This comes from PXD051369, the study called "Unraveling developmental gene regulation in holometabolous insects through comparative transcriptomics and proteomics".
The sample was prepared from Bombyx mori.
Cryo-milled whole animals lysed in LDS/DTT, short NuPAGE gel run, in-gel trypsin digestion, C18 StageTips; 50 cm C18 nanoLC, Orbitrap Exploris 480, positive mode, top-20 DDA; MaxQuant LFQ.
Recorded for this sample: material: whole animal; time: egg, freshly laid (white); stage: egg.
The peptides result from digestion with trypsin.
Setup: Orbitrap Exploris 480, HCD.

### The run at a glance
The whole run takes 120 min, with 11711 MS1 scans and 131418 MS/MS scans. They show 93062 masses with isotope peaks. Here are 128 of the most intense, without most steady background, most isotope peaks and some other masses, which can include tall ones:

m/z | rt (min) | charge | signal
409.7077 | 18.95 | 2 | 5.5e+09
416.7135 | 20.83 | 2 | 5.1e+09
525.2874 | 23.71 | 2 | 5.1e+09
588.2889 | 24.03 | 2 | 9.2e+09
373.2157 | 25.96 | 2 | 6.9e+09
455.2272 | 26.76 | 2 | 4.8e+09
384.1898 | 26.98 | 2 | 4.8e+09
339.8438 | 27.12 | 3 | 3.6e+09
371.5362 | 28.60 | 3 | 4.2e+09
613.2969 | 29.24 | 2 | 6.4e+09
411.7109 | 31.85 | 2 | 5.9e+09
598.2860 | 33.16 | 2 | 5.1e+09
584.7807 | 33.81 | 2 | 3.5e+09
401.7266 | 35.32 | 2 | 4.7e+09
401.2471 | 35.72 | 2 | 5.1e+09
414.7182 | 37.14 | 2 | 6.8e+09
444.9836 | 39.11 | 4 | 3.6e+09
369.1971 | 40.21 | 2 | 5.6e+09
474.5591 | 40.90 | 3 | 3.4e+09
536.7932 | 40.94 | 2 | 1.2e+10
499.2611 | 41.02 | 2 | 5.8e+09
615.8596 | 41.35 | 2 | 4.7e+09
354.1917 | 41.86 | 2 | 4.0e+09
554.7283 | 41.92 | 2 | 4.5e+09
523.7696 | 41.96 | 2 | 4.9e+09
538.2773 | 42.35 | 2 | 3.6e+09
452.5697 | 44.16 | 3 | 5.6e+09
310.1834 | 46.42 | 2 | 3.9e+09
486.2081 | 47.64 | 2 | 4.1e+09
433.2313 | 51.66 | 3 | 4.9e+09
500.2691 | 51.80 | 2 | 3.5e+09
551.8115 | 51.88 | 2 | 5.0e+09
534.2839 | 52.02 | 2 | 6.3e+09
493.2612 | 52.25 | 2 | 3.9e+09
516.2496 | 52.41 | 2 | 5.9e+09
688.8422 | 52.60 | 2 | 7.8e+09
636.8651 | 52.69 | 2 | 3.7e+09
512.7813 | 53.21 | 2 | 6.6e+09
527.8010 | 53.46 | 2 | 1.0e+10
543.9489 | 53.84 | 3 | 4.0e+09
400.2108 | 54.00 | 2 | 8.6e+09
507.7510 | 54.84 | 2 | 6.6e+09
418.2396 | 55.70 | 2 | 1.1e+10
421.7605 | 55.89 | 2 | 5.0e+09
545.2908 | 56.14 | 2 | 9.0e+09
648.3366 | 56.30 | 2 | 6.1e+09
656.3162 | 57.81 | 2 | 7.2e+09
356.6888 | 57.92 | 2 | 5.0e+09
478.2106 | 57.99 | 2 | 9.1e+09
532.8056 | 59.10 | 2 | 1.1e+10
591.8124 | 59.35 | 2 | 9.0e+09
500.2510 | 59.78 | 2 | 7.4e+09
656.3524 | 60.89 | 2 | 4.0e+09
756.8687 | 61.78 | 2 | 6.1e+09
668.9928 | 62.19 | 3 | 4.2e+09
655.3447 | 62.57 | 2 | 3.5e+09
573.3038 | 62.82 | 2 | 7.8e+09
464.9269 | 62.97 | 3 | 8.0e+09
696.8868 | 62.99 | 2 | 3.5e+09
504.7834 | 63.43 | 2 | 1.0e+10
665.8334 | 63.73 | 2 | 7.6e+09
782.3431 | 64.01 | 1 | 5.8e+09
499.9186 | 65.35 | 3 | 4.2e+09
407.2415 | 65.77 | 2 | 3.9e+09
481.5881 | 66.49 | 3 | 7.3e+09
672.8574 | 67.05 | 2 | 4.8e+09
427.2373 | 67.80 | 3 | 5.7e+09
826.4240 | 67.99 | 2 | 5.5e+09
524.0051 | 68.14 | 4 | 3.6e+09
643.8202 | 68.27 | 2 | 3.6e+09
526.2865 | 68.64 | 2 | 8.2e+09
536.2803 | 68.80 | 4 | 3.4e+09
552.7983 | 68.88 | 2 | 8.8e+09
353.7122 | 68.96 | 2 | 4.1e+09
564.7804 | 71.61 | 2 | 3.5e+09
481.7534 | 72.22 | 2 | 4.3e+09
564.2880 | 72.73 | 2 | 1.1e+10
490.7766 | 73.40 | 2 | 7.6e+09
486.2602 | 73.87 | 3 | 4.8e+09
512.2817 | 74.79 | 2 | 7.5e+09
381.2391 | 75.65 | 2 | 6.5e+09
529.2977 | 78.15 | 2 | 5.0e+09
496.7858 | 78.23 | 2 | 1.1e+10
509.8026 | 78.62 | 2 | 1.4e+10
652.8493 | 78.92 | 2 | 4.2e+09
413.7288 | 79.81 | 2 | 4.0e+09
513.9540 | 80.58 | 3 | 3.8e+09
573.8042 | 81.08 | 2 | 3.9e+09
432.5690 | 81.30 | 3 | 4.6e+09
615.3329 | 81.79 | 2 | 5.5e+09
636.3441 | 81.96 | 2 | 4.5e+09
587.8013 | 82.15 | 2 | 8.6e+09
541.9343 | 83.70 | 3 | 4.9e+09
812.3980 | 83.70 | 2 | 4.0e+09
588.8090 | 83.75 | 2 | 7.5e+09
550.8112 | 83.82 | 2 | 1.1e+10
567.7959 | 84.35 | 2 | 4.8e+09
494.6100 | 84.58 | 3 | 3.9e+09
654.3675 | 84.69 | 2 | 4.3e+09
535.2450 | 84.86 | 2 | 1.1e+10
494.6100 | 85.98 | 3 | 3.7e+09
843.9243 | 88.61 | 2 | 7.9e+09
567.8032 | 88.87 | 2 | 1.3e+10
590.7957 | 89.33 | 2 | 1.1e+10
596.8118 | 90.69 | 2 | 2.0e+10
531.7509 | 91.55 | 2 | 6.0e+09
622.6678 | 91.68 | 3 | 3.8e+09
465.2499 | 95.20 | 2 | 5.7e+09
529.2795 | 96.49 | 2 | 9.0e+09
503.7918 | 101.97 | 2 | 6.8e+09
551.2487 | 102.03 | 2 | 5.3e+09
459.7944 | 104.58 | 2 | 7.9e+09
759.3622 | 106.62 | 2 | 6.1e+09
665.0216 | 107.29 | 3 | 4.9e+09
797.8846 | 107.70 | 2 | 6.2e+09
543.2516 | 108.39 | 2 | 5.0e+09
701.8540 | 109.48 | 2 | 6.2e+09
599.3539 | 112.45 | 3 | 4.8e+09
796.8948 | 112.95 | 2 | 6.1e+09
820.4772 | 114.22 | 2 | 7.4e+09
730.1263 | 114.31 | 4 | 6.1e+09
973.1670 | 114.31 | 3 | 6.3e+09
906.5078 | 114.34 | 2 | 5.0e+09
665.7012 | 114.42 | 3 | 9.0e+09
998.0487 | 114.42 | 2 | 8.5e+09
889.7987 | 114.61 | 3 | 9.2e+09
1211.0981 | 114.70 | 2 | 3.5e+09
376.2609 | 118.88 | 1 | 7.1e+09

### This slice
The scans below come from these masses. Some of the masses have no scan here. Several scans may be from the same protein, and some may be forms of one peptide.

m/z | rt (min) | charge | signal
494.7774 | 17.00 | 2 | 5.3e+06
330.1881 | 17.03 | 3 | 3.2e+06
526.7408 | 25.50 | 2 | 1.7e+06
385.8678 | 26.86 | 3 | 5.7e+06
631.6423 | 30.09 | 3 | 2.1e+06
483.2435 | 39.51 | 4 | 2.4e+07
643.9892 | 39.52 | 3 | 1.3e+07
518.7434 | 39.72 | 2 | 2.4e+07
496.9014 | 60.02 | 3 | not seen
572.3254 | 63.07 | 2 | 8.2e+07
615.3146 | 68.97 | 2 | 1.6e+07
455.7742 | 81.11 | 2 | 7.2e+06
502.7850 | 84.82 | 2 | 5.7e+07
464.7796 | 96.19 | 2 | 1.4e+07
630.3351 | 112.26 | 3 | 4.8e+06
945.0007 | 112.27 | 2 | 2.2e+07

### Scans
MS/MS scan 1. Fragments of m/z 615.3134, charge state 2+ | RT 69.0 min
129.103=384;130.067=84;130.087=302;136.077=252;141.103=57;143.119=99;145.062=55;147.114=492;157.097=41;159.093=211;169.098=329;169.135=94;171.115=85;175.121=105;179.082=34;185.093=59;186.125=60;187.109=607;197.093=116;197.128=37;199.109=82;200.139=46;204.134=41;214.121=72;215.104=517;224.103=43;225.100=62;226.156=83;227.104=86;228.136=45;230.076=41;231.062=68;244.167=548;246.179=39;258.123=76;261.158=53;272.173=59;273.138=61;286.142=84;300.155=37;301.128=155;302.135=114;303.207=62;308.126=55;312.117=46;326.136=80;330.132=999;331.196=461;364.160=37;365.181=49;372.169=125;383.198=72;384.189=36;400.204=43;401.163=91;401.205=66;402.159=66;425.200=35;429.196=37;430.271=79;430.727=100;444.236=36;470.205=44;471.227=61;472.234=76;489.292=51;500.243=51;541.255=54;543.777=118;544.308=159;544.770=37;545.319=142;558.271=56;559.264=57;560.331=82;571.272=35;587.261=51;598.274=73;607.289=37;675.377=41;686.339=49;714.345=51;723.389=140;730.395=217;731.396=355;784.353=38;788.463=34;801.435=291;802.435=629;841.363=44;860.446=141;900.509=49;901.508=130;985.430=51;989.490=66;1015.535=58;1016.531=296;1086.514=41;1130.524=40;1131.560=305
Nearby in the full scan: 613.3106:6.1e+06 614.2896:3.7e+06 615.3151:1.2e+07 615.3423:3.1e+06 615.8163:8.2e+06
Annotation:
147.11: y1
244.17: y2
331.20: y3
430.27: y4
544.31: y5
730.40: y6
801.44: y7
900.51: y8
1015.54: y9
215.10: b2
330.13: b3
429.20: b4
500.24: b5
129.10: y1-18
130.09: y1-17
226.16: y2-18
197.09: b2-18
312.12: b3-18
187.11: a2
302.14: a3
401.21: a4
143.12: int VA-28
157.10: int SP-28
171.12: int VA
185.09: int SP
186.13: int NV-28
214.12: int NV
231.06: int DD
286.14: int DVA
372.17: int AWN
400.20: int WNV
159.09: imm(W)
Plausible peptides:
- VDDVAWNVSPK	99%

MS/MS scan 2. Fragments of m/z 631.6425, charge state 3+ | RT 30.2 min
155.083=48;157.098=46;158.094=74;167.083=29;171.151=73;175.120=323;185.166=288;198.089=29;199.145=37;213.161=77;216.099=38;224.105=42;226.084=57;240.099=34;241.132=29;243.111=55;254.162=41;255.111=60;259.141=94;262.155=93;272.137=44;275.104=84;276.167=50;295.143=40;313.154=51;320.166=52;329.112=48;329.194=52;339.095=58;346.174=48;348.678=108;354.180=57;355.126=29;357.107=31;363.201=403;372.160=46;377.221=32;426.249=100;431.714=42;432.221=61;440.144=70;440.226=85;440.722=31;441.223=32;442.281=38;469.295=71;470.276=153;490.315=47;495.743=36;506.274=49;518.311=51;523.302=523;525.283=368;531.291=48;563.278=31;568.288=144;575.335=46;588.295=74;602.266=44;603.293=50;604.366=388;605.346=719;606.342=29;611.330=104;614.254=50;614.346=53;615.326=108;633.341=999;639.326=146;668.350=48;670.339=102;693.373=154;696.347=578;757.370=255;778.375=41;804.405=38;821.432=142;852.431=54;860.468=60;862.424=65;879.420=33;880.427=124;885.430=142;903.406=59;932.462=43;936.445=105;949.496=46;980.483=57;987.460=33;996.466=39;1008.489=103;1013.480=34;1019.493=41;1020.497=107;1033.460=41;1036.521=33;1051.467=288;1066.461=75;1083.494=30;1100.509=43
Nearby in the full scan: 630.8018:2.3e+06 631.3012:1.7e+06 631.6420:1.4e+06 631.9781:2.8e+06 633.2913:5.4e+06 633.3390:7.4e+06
Annotation:
175.12: y1
329.19: y3
426.25: y4
523.30: y5
262.16: y5^2
670.34: y6
757.37: y7
885.43: y8
1013.48: y9
1100.51: y10
254.16: b2
440.23: b4
568.29: b5
639.33: b6
320.17: b6^2
696.35: b7
348.68: b7^2
880.43: b9
440.72: b9^2
1008.49: b10
158.09: y1-17
506.27: y5-17
606.34: y6-64
693.37: y7-64
821.43: y8-64
949.50: y9-64
996.47: y9-17
1036.52: y10-64
1083.49: y10-17
862.42: b9-18
431.71: b9-18^2
495.74: b10-18^2
603.29: b12-18^2
611.33: a6
668.35: a7
295.14: int PSQ-18
313.15: int PSQ
354.18: int QAGP
441.22: b9^2 isotope
Plausible peptides:
- RPGEQAGPSQQSM(ox)PPGPR	99%

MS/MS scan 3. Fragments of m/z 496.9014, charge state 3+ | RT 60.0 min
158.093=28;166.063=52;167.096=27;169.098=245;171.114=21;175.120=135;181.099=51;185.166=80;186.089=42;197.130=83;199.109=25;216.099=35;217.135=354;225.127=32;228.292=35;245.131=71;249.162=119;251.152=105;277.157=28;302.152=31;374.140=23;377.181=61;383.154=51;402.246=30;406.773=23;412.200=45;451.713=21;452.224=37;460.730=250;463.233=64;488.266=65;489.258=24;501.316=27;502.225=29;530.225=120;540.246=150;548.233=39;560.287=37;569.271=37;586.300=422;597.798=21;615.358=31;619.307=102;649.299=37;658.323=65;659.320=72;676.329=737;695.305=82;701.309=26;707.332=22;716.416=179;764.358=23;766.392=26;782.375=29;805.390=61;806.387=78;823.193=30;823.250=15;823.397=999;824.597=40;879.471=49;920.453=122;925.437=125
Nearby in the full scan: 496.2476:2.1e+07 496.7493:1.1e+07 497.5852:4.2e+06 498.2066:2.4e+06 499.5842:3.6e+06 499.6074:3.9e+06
Annotation:
175.12: y1
377.18: y3
540.25: y4
782.38: y6
251.15: b2
463.23: b4
560.29: b5
158.09: y1-17
764.36: y6-18
Plausible peptides:
- LHPDPM(ox)ELYSDR	90%

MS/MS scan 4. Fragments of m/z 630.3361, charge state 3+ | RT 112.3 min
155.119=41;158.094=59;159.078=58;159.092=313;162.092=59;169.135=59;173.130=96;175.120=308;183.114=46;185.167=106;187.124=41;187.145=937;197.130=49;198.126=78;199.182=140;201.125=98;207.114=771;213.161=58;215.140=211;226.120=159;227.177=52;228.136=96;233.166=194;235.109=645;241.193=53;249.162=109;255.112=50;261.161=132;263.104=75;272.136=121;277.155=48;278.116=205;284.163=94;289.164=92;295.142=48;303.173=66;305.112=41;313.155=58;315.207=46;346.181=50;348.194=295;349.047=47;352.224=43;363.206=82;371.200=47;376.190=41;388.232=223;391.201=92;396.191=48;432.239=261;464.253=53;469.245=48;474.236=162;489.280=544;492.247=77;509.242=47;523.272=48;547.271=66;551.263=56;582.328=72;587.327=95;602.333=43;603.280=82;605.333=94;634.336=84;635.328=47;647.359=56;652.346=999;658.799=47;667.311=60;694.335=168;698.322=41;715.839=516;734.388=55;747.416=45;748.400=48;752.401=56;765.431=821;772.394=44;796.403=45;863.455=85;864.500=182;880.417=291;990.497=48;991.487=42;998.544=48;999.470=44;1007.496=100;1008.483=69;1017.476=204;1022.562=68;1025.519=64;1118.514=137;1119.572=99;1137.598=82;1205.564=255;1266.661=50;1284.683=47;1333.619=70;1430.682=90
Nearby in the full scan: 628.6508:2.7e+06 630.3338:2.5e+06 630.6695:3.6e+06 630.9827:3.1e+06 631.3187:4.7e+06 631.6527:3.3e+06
Annotation:
175.12: y1
289.16: y2
388.23: y3
489.28: y4
652.35: y5
765.43: y6
864.50: y7
1022.56: y9
1137.60: y10
215.14: b2
492.25: b5
605.33: b6
752.40: b7
158.09: y1-17
272.14: y2-17
634.34: y5-18
747.42: y6-18
748.40: y6-17
1266.66: y11-18
772.39: y13-17^2
197.13: b2-18
474.24: b5-18
587.33: b6-18
734.39: b7-18
1007.50: b10-18
187.15: a2
464.25: a5
159.08: int GT
173.13: int TV-28
183.11: int TV-18
185.17: int VL-28
201.13: int TV
213.16: int VL
228.14: int LGG
233.17: int LF-28
235.11: int FD-28
249.16: int YL-28
261.16: int LF
263.10: int FD
277.16: int YL
278.12: int GGY
376.19: int LFD
391.20: int LGGY
Plausible peptides:
- TLGGYLFDGTVLYTVNR	99%

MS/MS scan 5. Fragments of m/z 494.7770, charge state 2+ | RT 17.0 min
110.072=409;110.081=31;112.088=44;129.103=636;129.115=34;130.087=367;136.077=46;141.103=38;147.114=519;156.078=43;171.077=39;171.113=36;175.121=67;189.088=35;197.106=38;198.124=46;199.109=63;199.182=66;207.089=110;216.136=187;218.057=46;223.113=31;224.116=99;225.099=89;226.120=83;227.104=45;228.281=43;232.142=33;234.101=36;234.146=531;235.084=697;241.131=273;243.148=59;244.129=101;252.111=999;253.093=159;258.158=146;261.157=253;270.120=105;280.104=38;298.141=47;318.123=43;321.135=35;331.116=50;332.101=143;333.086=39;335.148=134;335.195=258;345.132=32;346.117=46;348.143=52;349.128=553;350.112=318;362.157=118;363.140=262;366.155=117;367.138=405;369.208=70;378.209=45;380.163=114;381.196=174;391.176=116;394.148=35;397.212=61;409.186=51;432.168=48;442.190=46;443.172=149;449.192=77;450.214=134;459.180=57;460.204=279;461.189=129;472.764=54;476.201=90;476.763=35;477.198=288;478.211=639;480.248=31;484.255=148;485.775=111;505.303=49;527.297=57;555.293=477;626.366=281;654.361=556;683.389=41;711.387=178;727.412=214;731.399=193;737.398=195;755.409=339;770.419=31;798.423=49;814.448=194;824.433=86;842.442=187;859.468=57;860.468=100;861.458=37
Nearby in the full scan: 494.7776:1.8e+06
Annotation:
147.11: y1
234.15: y2
335.20: y3
505.30: y5
731.40: y7
258.16: b2
484.26: b4
555.29: b5
654.36: b6
755.41: b7
378.21: b7^2
842.44: b8
129.10: y1-18
130.09: y1-17
216.14: y2-18
241.13: b2-17
737.40: b7-18
824.43: b8-18
527.30: a5
626.37: a6
727.41: a7
814.45: a8
485.78: precursor-18^2
298.14: int PEA
397.21: int PEAV
112.09: imm(R-17)
129.12: imm(R)
Plausible peptides:
- TRPEAVTSK	99%

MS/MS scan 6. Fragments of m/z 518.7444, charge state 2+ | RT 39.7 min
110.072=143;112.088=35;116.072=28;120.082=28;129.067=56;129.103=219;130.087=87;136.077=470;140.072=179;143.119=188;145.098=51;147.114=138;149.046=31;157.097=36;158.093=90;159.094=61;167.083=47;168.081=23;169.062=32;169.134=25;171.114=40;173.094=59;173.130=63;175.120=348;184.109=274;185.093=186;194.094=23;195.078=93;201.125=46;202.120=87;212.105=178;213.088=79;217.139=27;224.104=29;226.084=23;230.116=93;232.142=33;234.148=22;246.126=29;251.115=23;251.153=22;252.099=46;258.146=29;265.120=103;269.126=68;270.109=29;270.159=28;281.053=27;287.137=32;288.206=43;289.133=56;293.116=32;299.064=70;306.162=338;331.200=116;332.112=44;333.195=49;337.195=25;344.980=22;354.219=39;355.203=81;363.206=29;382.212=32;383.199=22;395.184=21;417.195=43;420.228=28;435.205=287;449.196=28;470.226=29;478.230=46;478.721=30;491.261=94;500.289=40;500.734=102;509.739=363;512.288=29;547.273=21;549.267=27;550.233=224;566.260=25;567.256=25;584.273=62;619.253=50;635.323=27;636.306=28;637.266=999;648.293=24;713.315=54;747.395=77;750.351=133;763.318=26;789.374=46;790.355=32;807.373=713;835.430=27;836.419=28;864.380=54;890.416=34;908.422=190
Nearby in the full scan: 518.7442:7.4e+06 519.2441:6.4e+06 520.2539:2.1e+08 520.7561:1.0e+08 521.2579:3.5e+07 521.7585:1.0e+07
Annotation:
175.12: y1
306.16: y2
435.21: y3
550.23: y4
637.27: y5
750.35: y6
807.37: y7
908.42: y8
230.12: b2
287.14: b3
158.09: y1-17
289.13: y2-17
417.20: y3-18
619.25: y5-18
395.18: y7-18^2
890.42: y8-18
212.11: b2-18
213.09: b2-17
269.13: b3-18
270.11: b3-17
382.21: b4-18
383.20: b4-17
470.23: b5-17
584.27: b6-18
713.32: b7-18
202.12: a2
509.74: precursor-18^2
143.12: int GL-28
171.11: int GL
173.13: int LS-28
201.13: int LS
258.15: int GLS
332.11: int SDE
112.09: imm(R-17)
Plausible peptides:
- QTGLSDEMR	99%

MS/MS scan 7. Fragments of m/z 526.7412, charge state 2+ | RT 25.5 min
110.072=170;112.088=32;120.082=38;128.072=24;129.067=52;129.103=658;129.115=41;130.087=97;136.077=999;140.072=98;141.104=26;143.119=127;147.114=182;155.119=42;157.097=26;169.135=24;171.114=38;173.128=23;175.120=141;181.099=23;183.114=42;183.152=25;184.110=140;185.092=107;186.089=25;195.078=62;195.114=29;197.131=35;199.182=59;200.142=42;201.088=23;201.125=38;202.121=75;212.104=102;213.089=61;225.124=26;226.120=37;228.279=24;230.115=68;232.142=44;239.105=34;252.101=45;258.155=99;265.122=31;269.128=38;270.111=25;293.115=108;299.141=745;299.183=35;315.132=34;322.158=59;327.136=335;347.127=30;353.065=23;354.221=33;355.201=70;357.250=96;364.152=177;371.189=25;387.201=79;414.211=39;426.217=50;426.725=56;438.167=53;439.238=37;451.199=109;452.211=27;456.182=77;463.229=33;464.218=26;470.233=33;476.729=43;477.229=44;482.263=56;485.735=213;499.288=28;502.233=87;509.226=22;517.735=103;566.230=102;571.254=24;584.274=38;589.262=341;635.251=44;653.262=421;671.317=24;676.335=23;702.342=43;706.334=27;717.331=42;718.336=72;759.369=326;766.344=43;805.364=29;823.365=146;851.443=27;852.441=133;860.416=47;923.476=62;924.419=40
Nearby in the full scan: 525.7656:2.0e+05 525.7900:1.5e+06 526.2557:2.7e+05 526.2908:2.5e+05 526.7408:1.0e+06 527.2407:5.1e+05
Relative to scan 6, the neutral mass is about 15.99 Da heavier. Shared peaks include scan 6's b2 and y1. Shifted by that mass: scan 6's y2 to 322.16, y3 to 451.20, y4 to 566.23, y5 to 653.26, y6 to 766.34.
Annotation:
175.12: y1
322.16: y2
451.20: y3
566.23: y4
653.26: y5
327.14: y5^2
766.34: y6
823.37: y7
924.42: y8
230.12: b2
387.20: y3-64
502.23: y4-64
589.26: y5-64
635.25: y5-18
759.37: y7-64
805.36: y7-18
860.42: y8-64
212.10: b2-18
213.09: b2-17
269.13: b3-18
270.11: b3-17
470.23: b5-17
584.27: b6-18
202.12: a2
517.74: precursor-18^2
112.09: imm(R-17)
129.12: imm(R)
Plausible peptides:
- QTGLSDEM(ox)R	99%

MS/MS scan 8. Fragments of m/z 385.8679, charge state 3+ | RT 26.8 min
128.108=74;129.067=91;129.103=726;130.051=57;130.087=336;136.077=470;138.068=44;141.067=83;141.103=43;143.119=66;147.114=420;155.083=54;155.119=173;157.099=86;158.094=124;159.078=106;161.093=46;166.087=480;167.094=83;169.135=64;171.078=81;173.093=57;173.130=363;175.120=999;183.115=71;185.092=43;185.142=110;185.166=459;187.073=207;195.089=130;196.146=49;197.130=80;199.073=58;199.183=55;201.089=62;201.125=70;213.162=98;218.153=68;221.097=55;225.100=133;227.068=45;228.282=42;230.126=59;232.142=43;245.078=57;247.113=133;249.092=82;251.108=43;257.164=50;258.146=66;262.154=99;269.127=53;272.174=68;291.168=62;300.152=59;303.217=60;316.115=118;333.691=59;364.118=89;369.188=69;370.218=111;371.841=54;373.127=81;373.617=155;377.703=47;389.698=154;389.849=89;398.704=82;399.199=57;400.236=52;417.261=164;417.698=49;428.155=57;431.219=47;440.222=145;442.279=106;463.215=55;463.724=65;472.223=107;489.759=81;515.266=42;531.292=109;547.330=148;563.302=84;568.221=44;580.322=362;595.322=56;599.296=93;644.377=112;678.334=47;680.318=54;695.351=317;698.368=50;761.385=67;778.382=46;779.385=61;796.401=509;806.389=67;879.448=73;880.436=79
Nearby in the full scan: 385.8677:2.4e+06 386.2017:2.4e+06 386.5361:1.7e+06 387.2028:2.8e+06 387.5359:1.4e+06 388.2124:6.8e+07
Annotation:
175.12: y1
303.22: y2
417.26: y3
580.32: y4
695.35: y5
796.40: y6
398.70: y6^2
472.22: y7^2
213.16: b2
158.09: y1-17
400.24: y3-17
563.30: y4-17
389.70: y6-18^2
440.22: y7-64^2
463.22: y7-18^2
185.17: a2
364.12: int M(ox)TD
136.08: imm(Y)
Plausible peptides:
- IVM(ox)TDYNKR	99%

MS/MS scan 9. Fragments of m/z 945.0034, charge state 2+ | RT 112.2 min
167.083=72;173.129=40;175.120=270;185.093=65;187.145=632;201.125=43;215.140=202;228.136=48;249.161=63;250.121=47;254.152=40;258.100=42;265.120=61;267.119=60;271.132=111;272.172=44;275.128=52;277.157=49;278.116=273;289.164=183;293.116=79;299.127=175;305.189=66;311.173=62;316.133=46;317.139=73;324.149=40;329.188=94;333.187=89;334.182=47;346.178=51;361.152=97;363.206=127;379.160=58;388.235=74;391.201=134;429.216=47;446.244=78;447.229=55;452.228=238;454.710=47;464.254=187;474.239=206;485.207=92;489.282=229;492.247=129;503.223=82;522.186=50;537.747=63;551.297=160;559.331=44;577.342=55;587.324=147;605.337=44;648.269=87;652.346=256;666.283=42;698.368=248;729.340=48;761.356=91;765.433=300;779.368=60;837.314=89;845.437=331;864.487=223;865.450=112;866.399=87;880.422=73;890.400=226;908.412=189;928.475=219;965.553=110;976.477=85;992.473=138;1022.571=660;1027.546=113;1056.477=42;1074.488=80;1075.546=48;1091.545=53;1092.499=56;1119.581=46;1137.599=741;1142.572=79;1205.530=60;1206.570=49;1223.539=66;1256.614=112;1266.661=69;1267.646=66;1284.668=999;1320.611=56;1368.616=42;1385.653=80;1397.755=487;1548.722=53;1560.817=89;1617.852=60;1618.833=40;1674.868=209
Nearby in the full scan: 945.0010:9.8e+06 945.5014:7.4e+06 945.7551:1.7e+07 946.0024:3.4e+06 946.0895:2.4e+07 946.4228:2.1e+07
The same neutral mass as scan 4, in a different charge state and at about the same time. Recurring here: scan 4's y1, y2, y3, y4, y5, y6, y9 and y10.
Annotation:
175.12: y1
289.16: y2
388.24: y3
489.28: y4
652.35: y5
765.43: y6
965.55: y8
1022.57: y9
1137.60: y10
1284.67: y11
1397.76: y12
1560.82: y13
1617.85: y14
1674.87: y15
215.14: b2
329.19: b4
492.25: b5
605.34: b6
1119.58: y10-18
1266.66: y11-18
1267.65: y11-17
254.15: b3-18
311.17: b4-18
474.24: b5-18
587.32: b6-18
187.15: a2
464.25: a5
577.34: a6
173.13: int TV-28
201.13: int TV
228.14: int LGG
249.16: int YL-28
265.12: int YT
277.16: int YL
278.12: int GGY
391.20: int LGGY
Plausible peptides:
- TLGGYLFDGTVLYTVNR	99%

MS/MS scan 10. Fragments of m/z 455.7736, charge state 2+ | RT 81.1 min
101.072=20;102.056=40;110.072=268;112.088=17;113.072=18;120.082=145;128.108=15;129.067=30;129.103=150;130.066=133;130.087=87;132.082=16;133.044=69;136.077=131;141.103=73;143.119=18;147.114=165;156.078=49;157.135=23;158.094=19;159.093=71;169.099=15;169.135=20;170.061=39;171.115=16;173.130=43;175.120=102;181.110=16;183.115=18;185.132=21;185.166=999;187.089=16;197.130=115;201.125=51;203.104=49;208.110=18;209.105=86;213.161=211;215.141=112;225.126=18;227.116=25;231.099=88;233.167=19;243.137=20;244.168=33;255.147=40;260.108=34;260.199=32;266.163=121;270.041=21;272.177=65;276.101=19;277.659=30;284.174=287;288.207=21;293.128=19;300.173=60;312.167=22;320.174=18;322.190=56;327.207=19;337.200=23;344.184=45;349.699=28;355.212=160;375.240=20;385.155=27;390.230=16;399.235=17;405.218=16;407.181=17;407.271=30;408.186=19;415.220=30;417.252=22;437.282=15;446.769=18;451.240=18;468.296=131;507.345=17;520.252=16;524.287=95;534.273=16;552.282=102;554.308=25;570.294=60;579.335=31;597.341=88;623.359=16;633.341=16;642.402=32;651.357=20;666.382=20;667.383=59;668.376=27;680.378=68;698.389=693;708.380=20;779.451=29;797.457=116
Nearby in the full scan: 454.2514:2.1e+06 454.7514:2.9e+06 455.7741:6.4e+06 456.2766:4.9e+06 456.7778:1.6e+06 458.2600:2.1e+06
Annotation:
147.11: y1
284.17: y2
355.21: y3
468.30: y4
597.34: y5
698.39: y6
349.70: y6^2
797.46: y7
399.24: y7^2
213.16: b2
129.10: y1-18
130.09: y1-17
266.16: y2-18
337.20: y3-18
579.34: y5-18
680.38: y6-18
779.45: y7-18
390.23: y7-18^2
185.17: a2
446.77: precursor-18^2
157.14: int IA-28
173.13: int VT-28
181.11: int AH-28
183.12: int VT-18
185.13: int IA
201.13: int VT
203.10: int TE-28
209.11: int AH
215.14: int EI-28
225.13: int EI-18
231.10: int TE
243.14: int EI
322.19: int IAH
344.18: int TEI
415.22: int TEIA
102.06: imm(E)
110.07: imm(H)
Plausible peptides:
- LVTEIAHK	99%

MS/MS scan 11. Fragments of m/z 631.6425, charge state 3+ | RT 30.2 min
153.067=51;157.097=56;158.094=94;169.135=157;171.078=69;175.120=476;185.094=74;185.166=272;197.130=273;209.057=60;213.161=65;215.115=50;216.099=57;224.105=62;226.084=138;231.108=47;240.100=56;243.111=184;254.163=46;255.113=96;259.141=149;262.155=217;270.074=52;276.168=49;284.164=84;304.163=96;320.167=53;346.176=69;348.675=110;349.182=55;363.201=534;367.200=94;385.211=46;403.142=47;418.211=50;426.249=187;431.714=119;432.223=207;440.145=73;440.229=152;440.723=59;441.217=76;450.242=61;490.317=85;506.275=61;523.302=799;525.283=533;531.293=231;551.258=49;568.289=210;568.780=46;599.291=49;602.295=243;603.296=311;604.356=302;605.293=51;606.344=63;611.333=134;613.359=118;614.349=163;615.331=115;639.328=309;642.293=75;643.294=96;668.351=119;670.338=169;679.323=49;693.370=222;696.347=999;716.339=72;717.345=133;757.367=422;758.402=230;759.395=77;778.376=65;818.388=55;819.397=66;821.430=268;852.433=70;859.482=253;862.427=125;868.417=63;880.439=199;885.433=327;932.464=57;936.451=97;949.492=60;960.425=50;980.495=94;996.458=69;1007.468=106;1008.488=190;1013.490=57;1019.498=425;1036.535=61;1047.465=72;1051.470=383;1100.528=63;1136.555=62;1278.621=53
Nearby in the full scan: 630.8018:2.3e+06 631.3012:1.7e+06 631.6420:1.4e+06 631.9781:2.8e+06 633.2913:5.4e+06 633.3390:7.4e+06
The same precursor as scan 2 and at about the same time. The peaks in common include scan 2's y4, y5, y5^2, y6, y7, y8, y9 and y10.
Annotation:
175.12: y1
426.25: y4
523.30: y5
262.16: y5^2
670.34: y6
757.37: y7
885.43: y8
1013.49: y9
1100.53: y10
599.29: y11^2
254.16: b2
440.23: b4
568.29: b5
639.33: b6
320.17: b6^2
696.35: b7
348.68: b7^2
880.44: b9
440.72: b9^2
1008.49: b10
1136.56: b11
568.78: b11^2
158.09: y1-17
506.28: y5-17
606.34: y6-64
693.37: y7-64
821.43: y8-64
949.49: y9-64
996.46: y9-17
551.26: b5-17
679.32: b7-17
862.43: b9-18
431.71: b9-18^2
603.30: b12-18^2
611.33: a6
668.35: a7
852.43: a9
980.50: a10
157.10: int PS-28
185.09: int PS
216.10: int SQ
Plausible peptides:
- RPGEQAGPSQQSM(ox)PPGPR	99%

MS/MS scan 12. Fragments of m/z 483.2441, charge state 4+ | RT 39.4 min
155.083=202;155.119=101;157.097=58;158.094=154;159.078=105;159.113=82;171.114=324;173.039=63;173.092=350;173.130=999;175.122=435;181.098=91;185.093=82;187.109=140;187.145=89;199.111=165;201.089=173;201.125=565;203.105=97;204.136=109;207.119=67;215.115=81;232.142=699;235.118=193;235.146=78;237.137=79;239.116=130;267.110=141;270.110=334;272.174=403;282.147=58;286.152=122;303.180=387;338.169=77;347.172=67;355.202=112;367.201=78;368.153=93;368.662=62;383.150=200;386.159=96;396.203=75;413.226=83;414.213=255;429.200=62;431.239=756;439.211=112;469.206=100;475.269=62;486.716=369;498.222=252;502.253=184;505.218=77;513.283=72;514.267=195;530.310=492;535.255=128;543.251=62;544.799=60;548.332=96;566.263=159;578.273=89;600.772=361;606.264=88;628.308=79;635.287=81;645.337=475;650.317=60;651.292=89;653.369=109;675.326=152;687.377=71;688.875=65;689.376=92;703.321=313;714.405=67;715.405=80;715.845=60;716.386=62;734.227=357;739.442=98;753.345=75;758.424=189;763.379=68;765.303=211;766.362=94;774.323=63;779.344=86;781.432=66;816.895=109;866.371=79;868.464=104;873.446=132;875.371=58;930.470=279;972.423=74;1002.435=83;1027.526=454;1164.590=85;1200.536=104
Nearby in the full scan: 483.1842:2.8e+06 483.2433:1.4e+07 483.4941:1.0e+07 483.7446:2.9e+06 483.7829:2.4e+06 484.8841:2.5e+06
Annotation:
175.12: y1
303.18: y2
431.24: y3
530.31: y4
645.34: y5
758.42: y6
873.45: y7
930.47: y8
1027.53: y9
514.27: y9^2
1164.59: y10
715.85: y12^2
766.36: y13^2
816.90: y14^2
201.13: b2
158.09: y1-17
286.15: y2-17
413.23: y3-18
414.21: y3-17
513.28: y4-17
628.31: y5-17
173.13: a2
270.11: int PGD
469.21: int TTHE
498.22: int PGDID
505.22: int THEH
566.26: int PTTHE
703.32: int PTTHEH
Plausible peptides:
- VTPTTHEHPGDIDVQQR	99%

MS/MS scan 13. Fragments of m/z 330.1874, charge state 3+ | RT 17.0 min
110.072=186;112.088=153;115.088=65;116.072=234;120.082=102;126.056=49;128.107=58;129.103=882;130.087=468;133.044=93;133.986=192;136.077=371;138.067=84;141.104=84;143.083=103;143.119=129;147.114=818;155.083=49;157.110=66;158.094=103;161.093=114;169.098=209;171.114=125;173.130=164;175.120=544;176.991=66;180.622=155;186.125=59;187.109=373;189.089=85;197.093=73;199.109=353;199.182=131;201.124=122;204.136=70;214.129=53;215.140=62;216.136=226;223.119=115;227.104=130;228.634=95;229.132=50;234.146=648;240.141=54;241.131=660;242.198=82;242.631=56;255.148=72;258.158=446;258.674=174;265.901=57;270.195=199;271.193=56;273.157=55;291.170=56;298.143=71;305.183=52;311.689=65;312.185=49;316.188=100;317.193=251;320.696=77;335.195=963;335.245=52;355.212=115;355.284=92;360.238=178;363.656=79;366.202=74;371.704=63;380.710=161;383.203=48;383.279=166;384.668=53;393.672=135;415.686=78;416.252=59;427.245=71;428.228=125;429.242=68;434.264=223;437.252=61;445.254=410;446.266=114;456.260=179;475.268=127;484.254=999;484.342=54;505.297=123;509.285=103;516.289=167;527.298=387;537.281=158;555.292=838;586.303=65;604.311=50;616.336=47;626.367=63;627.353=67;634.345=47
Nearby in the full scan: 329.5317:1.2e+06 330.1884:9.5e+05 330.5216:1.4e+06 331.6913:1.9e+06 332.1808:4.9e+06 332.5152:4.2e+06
Same neutral mass as scan 5, in a different charge state and at about the same time. Shared peaks include scan 5's b2, b4, b5, y1, y2, y3 and y5.
Annotation:
147.11: y1
234.15: y2
335.20: y3
434.26: y4
505.30: y5
634.35: y6
366.20: y7^2
258.16: b2
355.21: b3
484.25: b4
242.63: b4^2
555.29: b5
129.10: y1-18
130.09: y1-17
216.14: y2-18
416.25: y4-18
616.34: y6-18
241.13: b2-17
537.28: b5-18
456.26: a4
527.30: a5
298.14: int PEA
383.20: int RPE
112.09: imm(R-17)
Plausible peptides:
- TRPEAVTSK	99%

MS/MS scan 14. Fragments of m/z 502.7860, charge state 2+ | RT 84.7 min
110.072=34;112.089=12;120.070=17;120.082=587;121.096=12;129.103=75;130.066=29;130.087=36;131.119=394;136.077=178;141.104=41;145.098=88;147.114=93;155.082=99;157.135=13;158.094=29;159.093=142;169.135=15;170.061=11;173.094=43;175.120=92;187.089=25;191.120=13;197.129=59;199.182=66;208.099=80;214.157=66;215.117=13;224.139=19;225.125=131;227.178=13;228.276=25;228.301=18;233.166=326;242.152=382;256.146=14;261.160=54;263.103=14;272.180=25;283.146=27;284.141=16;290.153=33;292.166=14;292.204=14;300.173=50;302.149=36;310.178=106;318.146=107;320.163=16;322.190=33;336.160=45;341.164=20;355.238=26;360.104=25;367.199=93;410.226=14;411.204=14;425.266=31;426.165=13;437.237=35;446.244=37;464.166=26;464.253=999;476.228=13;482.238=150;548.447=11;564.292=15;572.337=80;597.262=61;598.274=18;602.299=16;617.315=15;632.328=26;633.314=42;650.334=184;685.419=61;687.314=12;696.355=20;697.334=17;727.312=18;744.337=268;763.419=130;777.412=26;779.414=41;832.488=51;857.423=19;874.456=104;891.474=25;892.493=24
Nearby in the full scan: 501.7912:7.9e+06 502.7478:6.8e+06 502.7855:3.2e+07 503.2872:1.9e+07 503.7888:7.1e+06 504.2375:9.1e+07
Annotation:
147.11: y1
310.18: y2
367.20: y3
464.25: y4
650.33: y5
763.42: y6
891.47: y7
446.24: y7^2
242.15: b2
355.24: b3
129.10: y1-18
130.09: y1-17
292.17: y2-18
633.31: y5-17
874.46: y7-17
224.14: b2-18
225.13: b2-17
214.16: a2
155.08: int PG
256.15: int WP-28
272.18: int IW-28
284.14: int WP
300.17: int IW
318.15: int PGY
341.16: int WPG
136.08: imm(Y)
159.09: imm(W)
Plausible peptides:
- LQIWPGYK	99%
Probable co-eluting peptide: TAFLFHLR [z=2] - b2 173.09, y1 175.12, b3 320.16, y3 425.27, y4 572.34, y5 685.42, y6 832.49

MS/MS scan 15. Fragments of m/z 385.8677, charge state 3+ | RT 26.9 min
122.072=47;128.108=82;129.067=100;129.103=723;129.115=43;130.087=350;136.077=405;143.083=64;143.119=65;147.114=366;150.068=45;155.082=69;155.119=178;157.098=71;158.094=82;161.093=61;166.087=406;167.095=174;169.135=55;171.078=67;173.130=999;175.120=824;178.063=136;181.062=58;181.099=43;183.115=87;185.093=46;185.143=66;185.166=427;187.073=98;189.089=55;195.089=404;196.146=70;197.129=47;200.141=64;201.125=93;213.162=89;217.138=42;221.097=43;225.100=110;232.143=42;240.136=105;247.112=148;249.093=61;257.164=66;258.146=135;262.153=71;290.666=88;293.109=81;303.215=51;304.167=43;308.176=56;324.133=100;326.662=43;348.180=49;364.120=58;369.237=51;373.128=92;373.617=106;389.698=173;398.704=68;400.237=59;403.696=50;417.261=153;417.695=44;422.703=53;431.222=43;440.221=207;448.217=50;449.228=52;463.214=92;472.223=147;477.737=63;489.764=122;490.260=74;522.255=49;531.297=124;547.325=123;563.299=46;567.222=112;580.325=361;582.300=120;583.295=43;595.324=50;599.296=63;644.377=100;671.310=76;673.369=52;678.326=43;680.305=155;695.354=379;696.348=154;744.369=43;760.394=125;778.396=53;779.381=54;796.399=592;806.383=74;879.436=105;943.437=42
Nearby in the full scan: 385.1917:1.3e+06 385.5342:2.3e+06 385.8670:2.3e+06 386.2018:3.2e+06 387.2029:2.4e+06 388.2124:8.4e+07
The same precursor as scan 8 and at about the same time. Shared peaks include scan 8's y1, y2, y3, y4, y5, y6, y6^2 and y7^2.
Annotation:
175.12: y1
303.22: y2
417.26: y3
580.33: y4
290.67: y4^2
695.35: y5
348.18: y5^2
796.40: y6
398.70: y6^2
943.44: y7
472.22: y7^2
213.16: b2
158.09: y1-17
400.24: y3-17
563.30: y4-17
678.33: y5-17
778.40: y6-18
779.38: y6-17
389.70: y6-18^2
879.44: y7-64
440.22: y7-64^2
463.21: y7-18^2
185.17: a2
364.12: int M(ox)TD
129.12: imm(R)
136.08: imm(Y)
Plausible peptides:
- IVM(ox)TDYNKR	99%

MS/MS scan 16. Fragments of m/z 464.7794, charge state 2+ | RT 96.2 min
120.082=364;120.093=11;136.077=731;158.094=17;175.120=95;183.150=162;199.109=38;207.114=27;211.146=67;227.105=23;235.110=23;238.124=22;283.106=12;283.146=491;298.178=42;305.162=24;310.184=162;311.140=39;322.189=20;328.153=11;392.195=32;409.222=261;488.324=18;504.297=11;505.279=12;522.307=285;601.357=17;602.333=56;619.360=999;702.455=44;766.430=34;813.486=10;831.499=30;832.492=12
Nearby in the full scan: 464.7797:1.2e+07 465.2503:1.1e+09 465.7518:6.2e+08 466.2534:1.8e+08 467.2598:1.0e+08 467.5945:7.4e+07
Annotation:
175.12: y1
488.32: y4
702.46: y6
831.50: y7
227.11: b2
328.15: b3
158.09: y1-17
813.49: y7-18
199.11: a2
Plausible peptides:
- PETISILR	80%
- other	20%

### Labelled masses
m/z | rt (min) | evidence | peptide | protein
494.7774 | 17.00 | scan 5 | TRPEAVTSK | Siwi
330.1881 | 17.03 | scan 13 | TRPEAVTSK | Siwi
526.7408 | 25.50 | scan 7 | QTGLSDEM(ox)R | Siwi
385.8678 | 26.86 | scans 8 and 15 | IVM(ox)TDYNKR | Siwi
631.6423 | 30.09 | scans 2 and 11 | RPGEQAGPSQQSM(ox)PPGPR | Siwi
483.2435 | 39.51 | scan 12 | VTPTTHEHPGDIDVQQR | Siwi
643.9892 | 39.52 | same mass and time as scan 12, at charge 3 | VTPTTHEHPGDIDVQQR | Siwi
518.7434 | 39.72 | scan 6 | QTGLSDEMR | Siwi
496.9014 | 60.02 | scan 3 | LHPDPM(ox)ELYSDR | Siwi
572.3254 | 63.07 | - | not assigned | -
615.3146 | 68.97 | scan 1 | VDDVAWNVSPK | Siwi
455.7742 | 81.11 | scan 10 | LVTEIAHK | Siwi
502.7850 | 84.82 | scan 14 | LQIWPGYK | Siwi
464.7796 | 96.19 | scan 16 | PETISILR (uncertain) | Siwi, if the peptide is right
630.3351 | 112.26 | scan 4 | TLGGYLFDGTVLYTVNR | Siwi
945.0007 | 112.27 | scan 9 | TLGGYLFDGTVLYTVNR | Siwi

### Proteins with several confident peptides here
- Scans 1, 2, 3, 4, 5, 6, 7, 8, 9, 10, 11, 12, 13, 14 and 15: 10 peptides of Piwi-like protein Siwi (Siwi, A8D8P8). These scans cover residues 27-44, 78-94, 135-143, 195-223, 285-292, 304-311, 345-353, 357-367 and 425-433 of its 899 residues. Scan 16 may belong here too.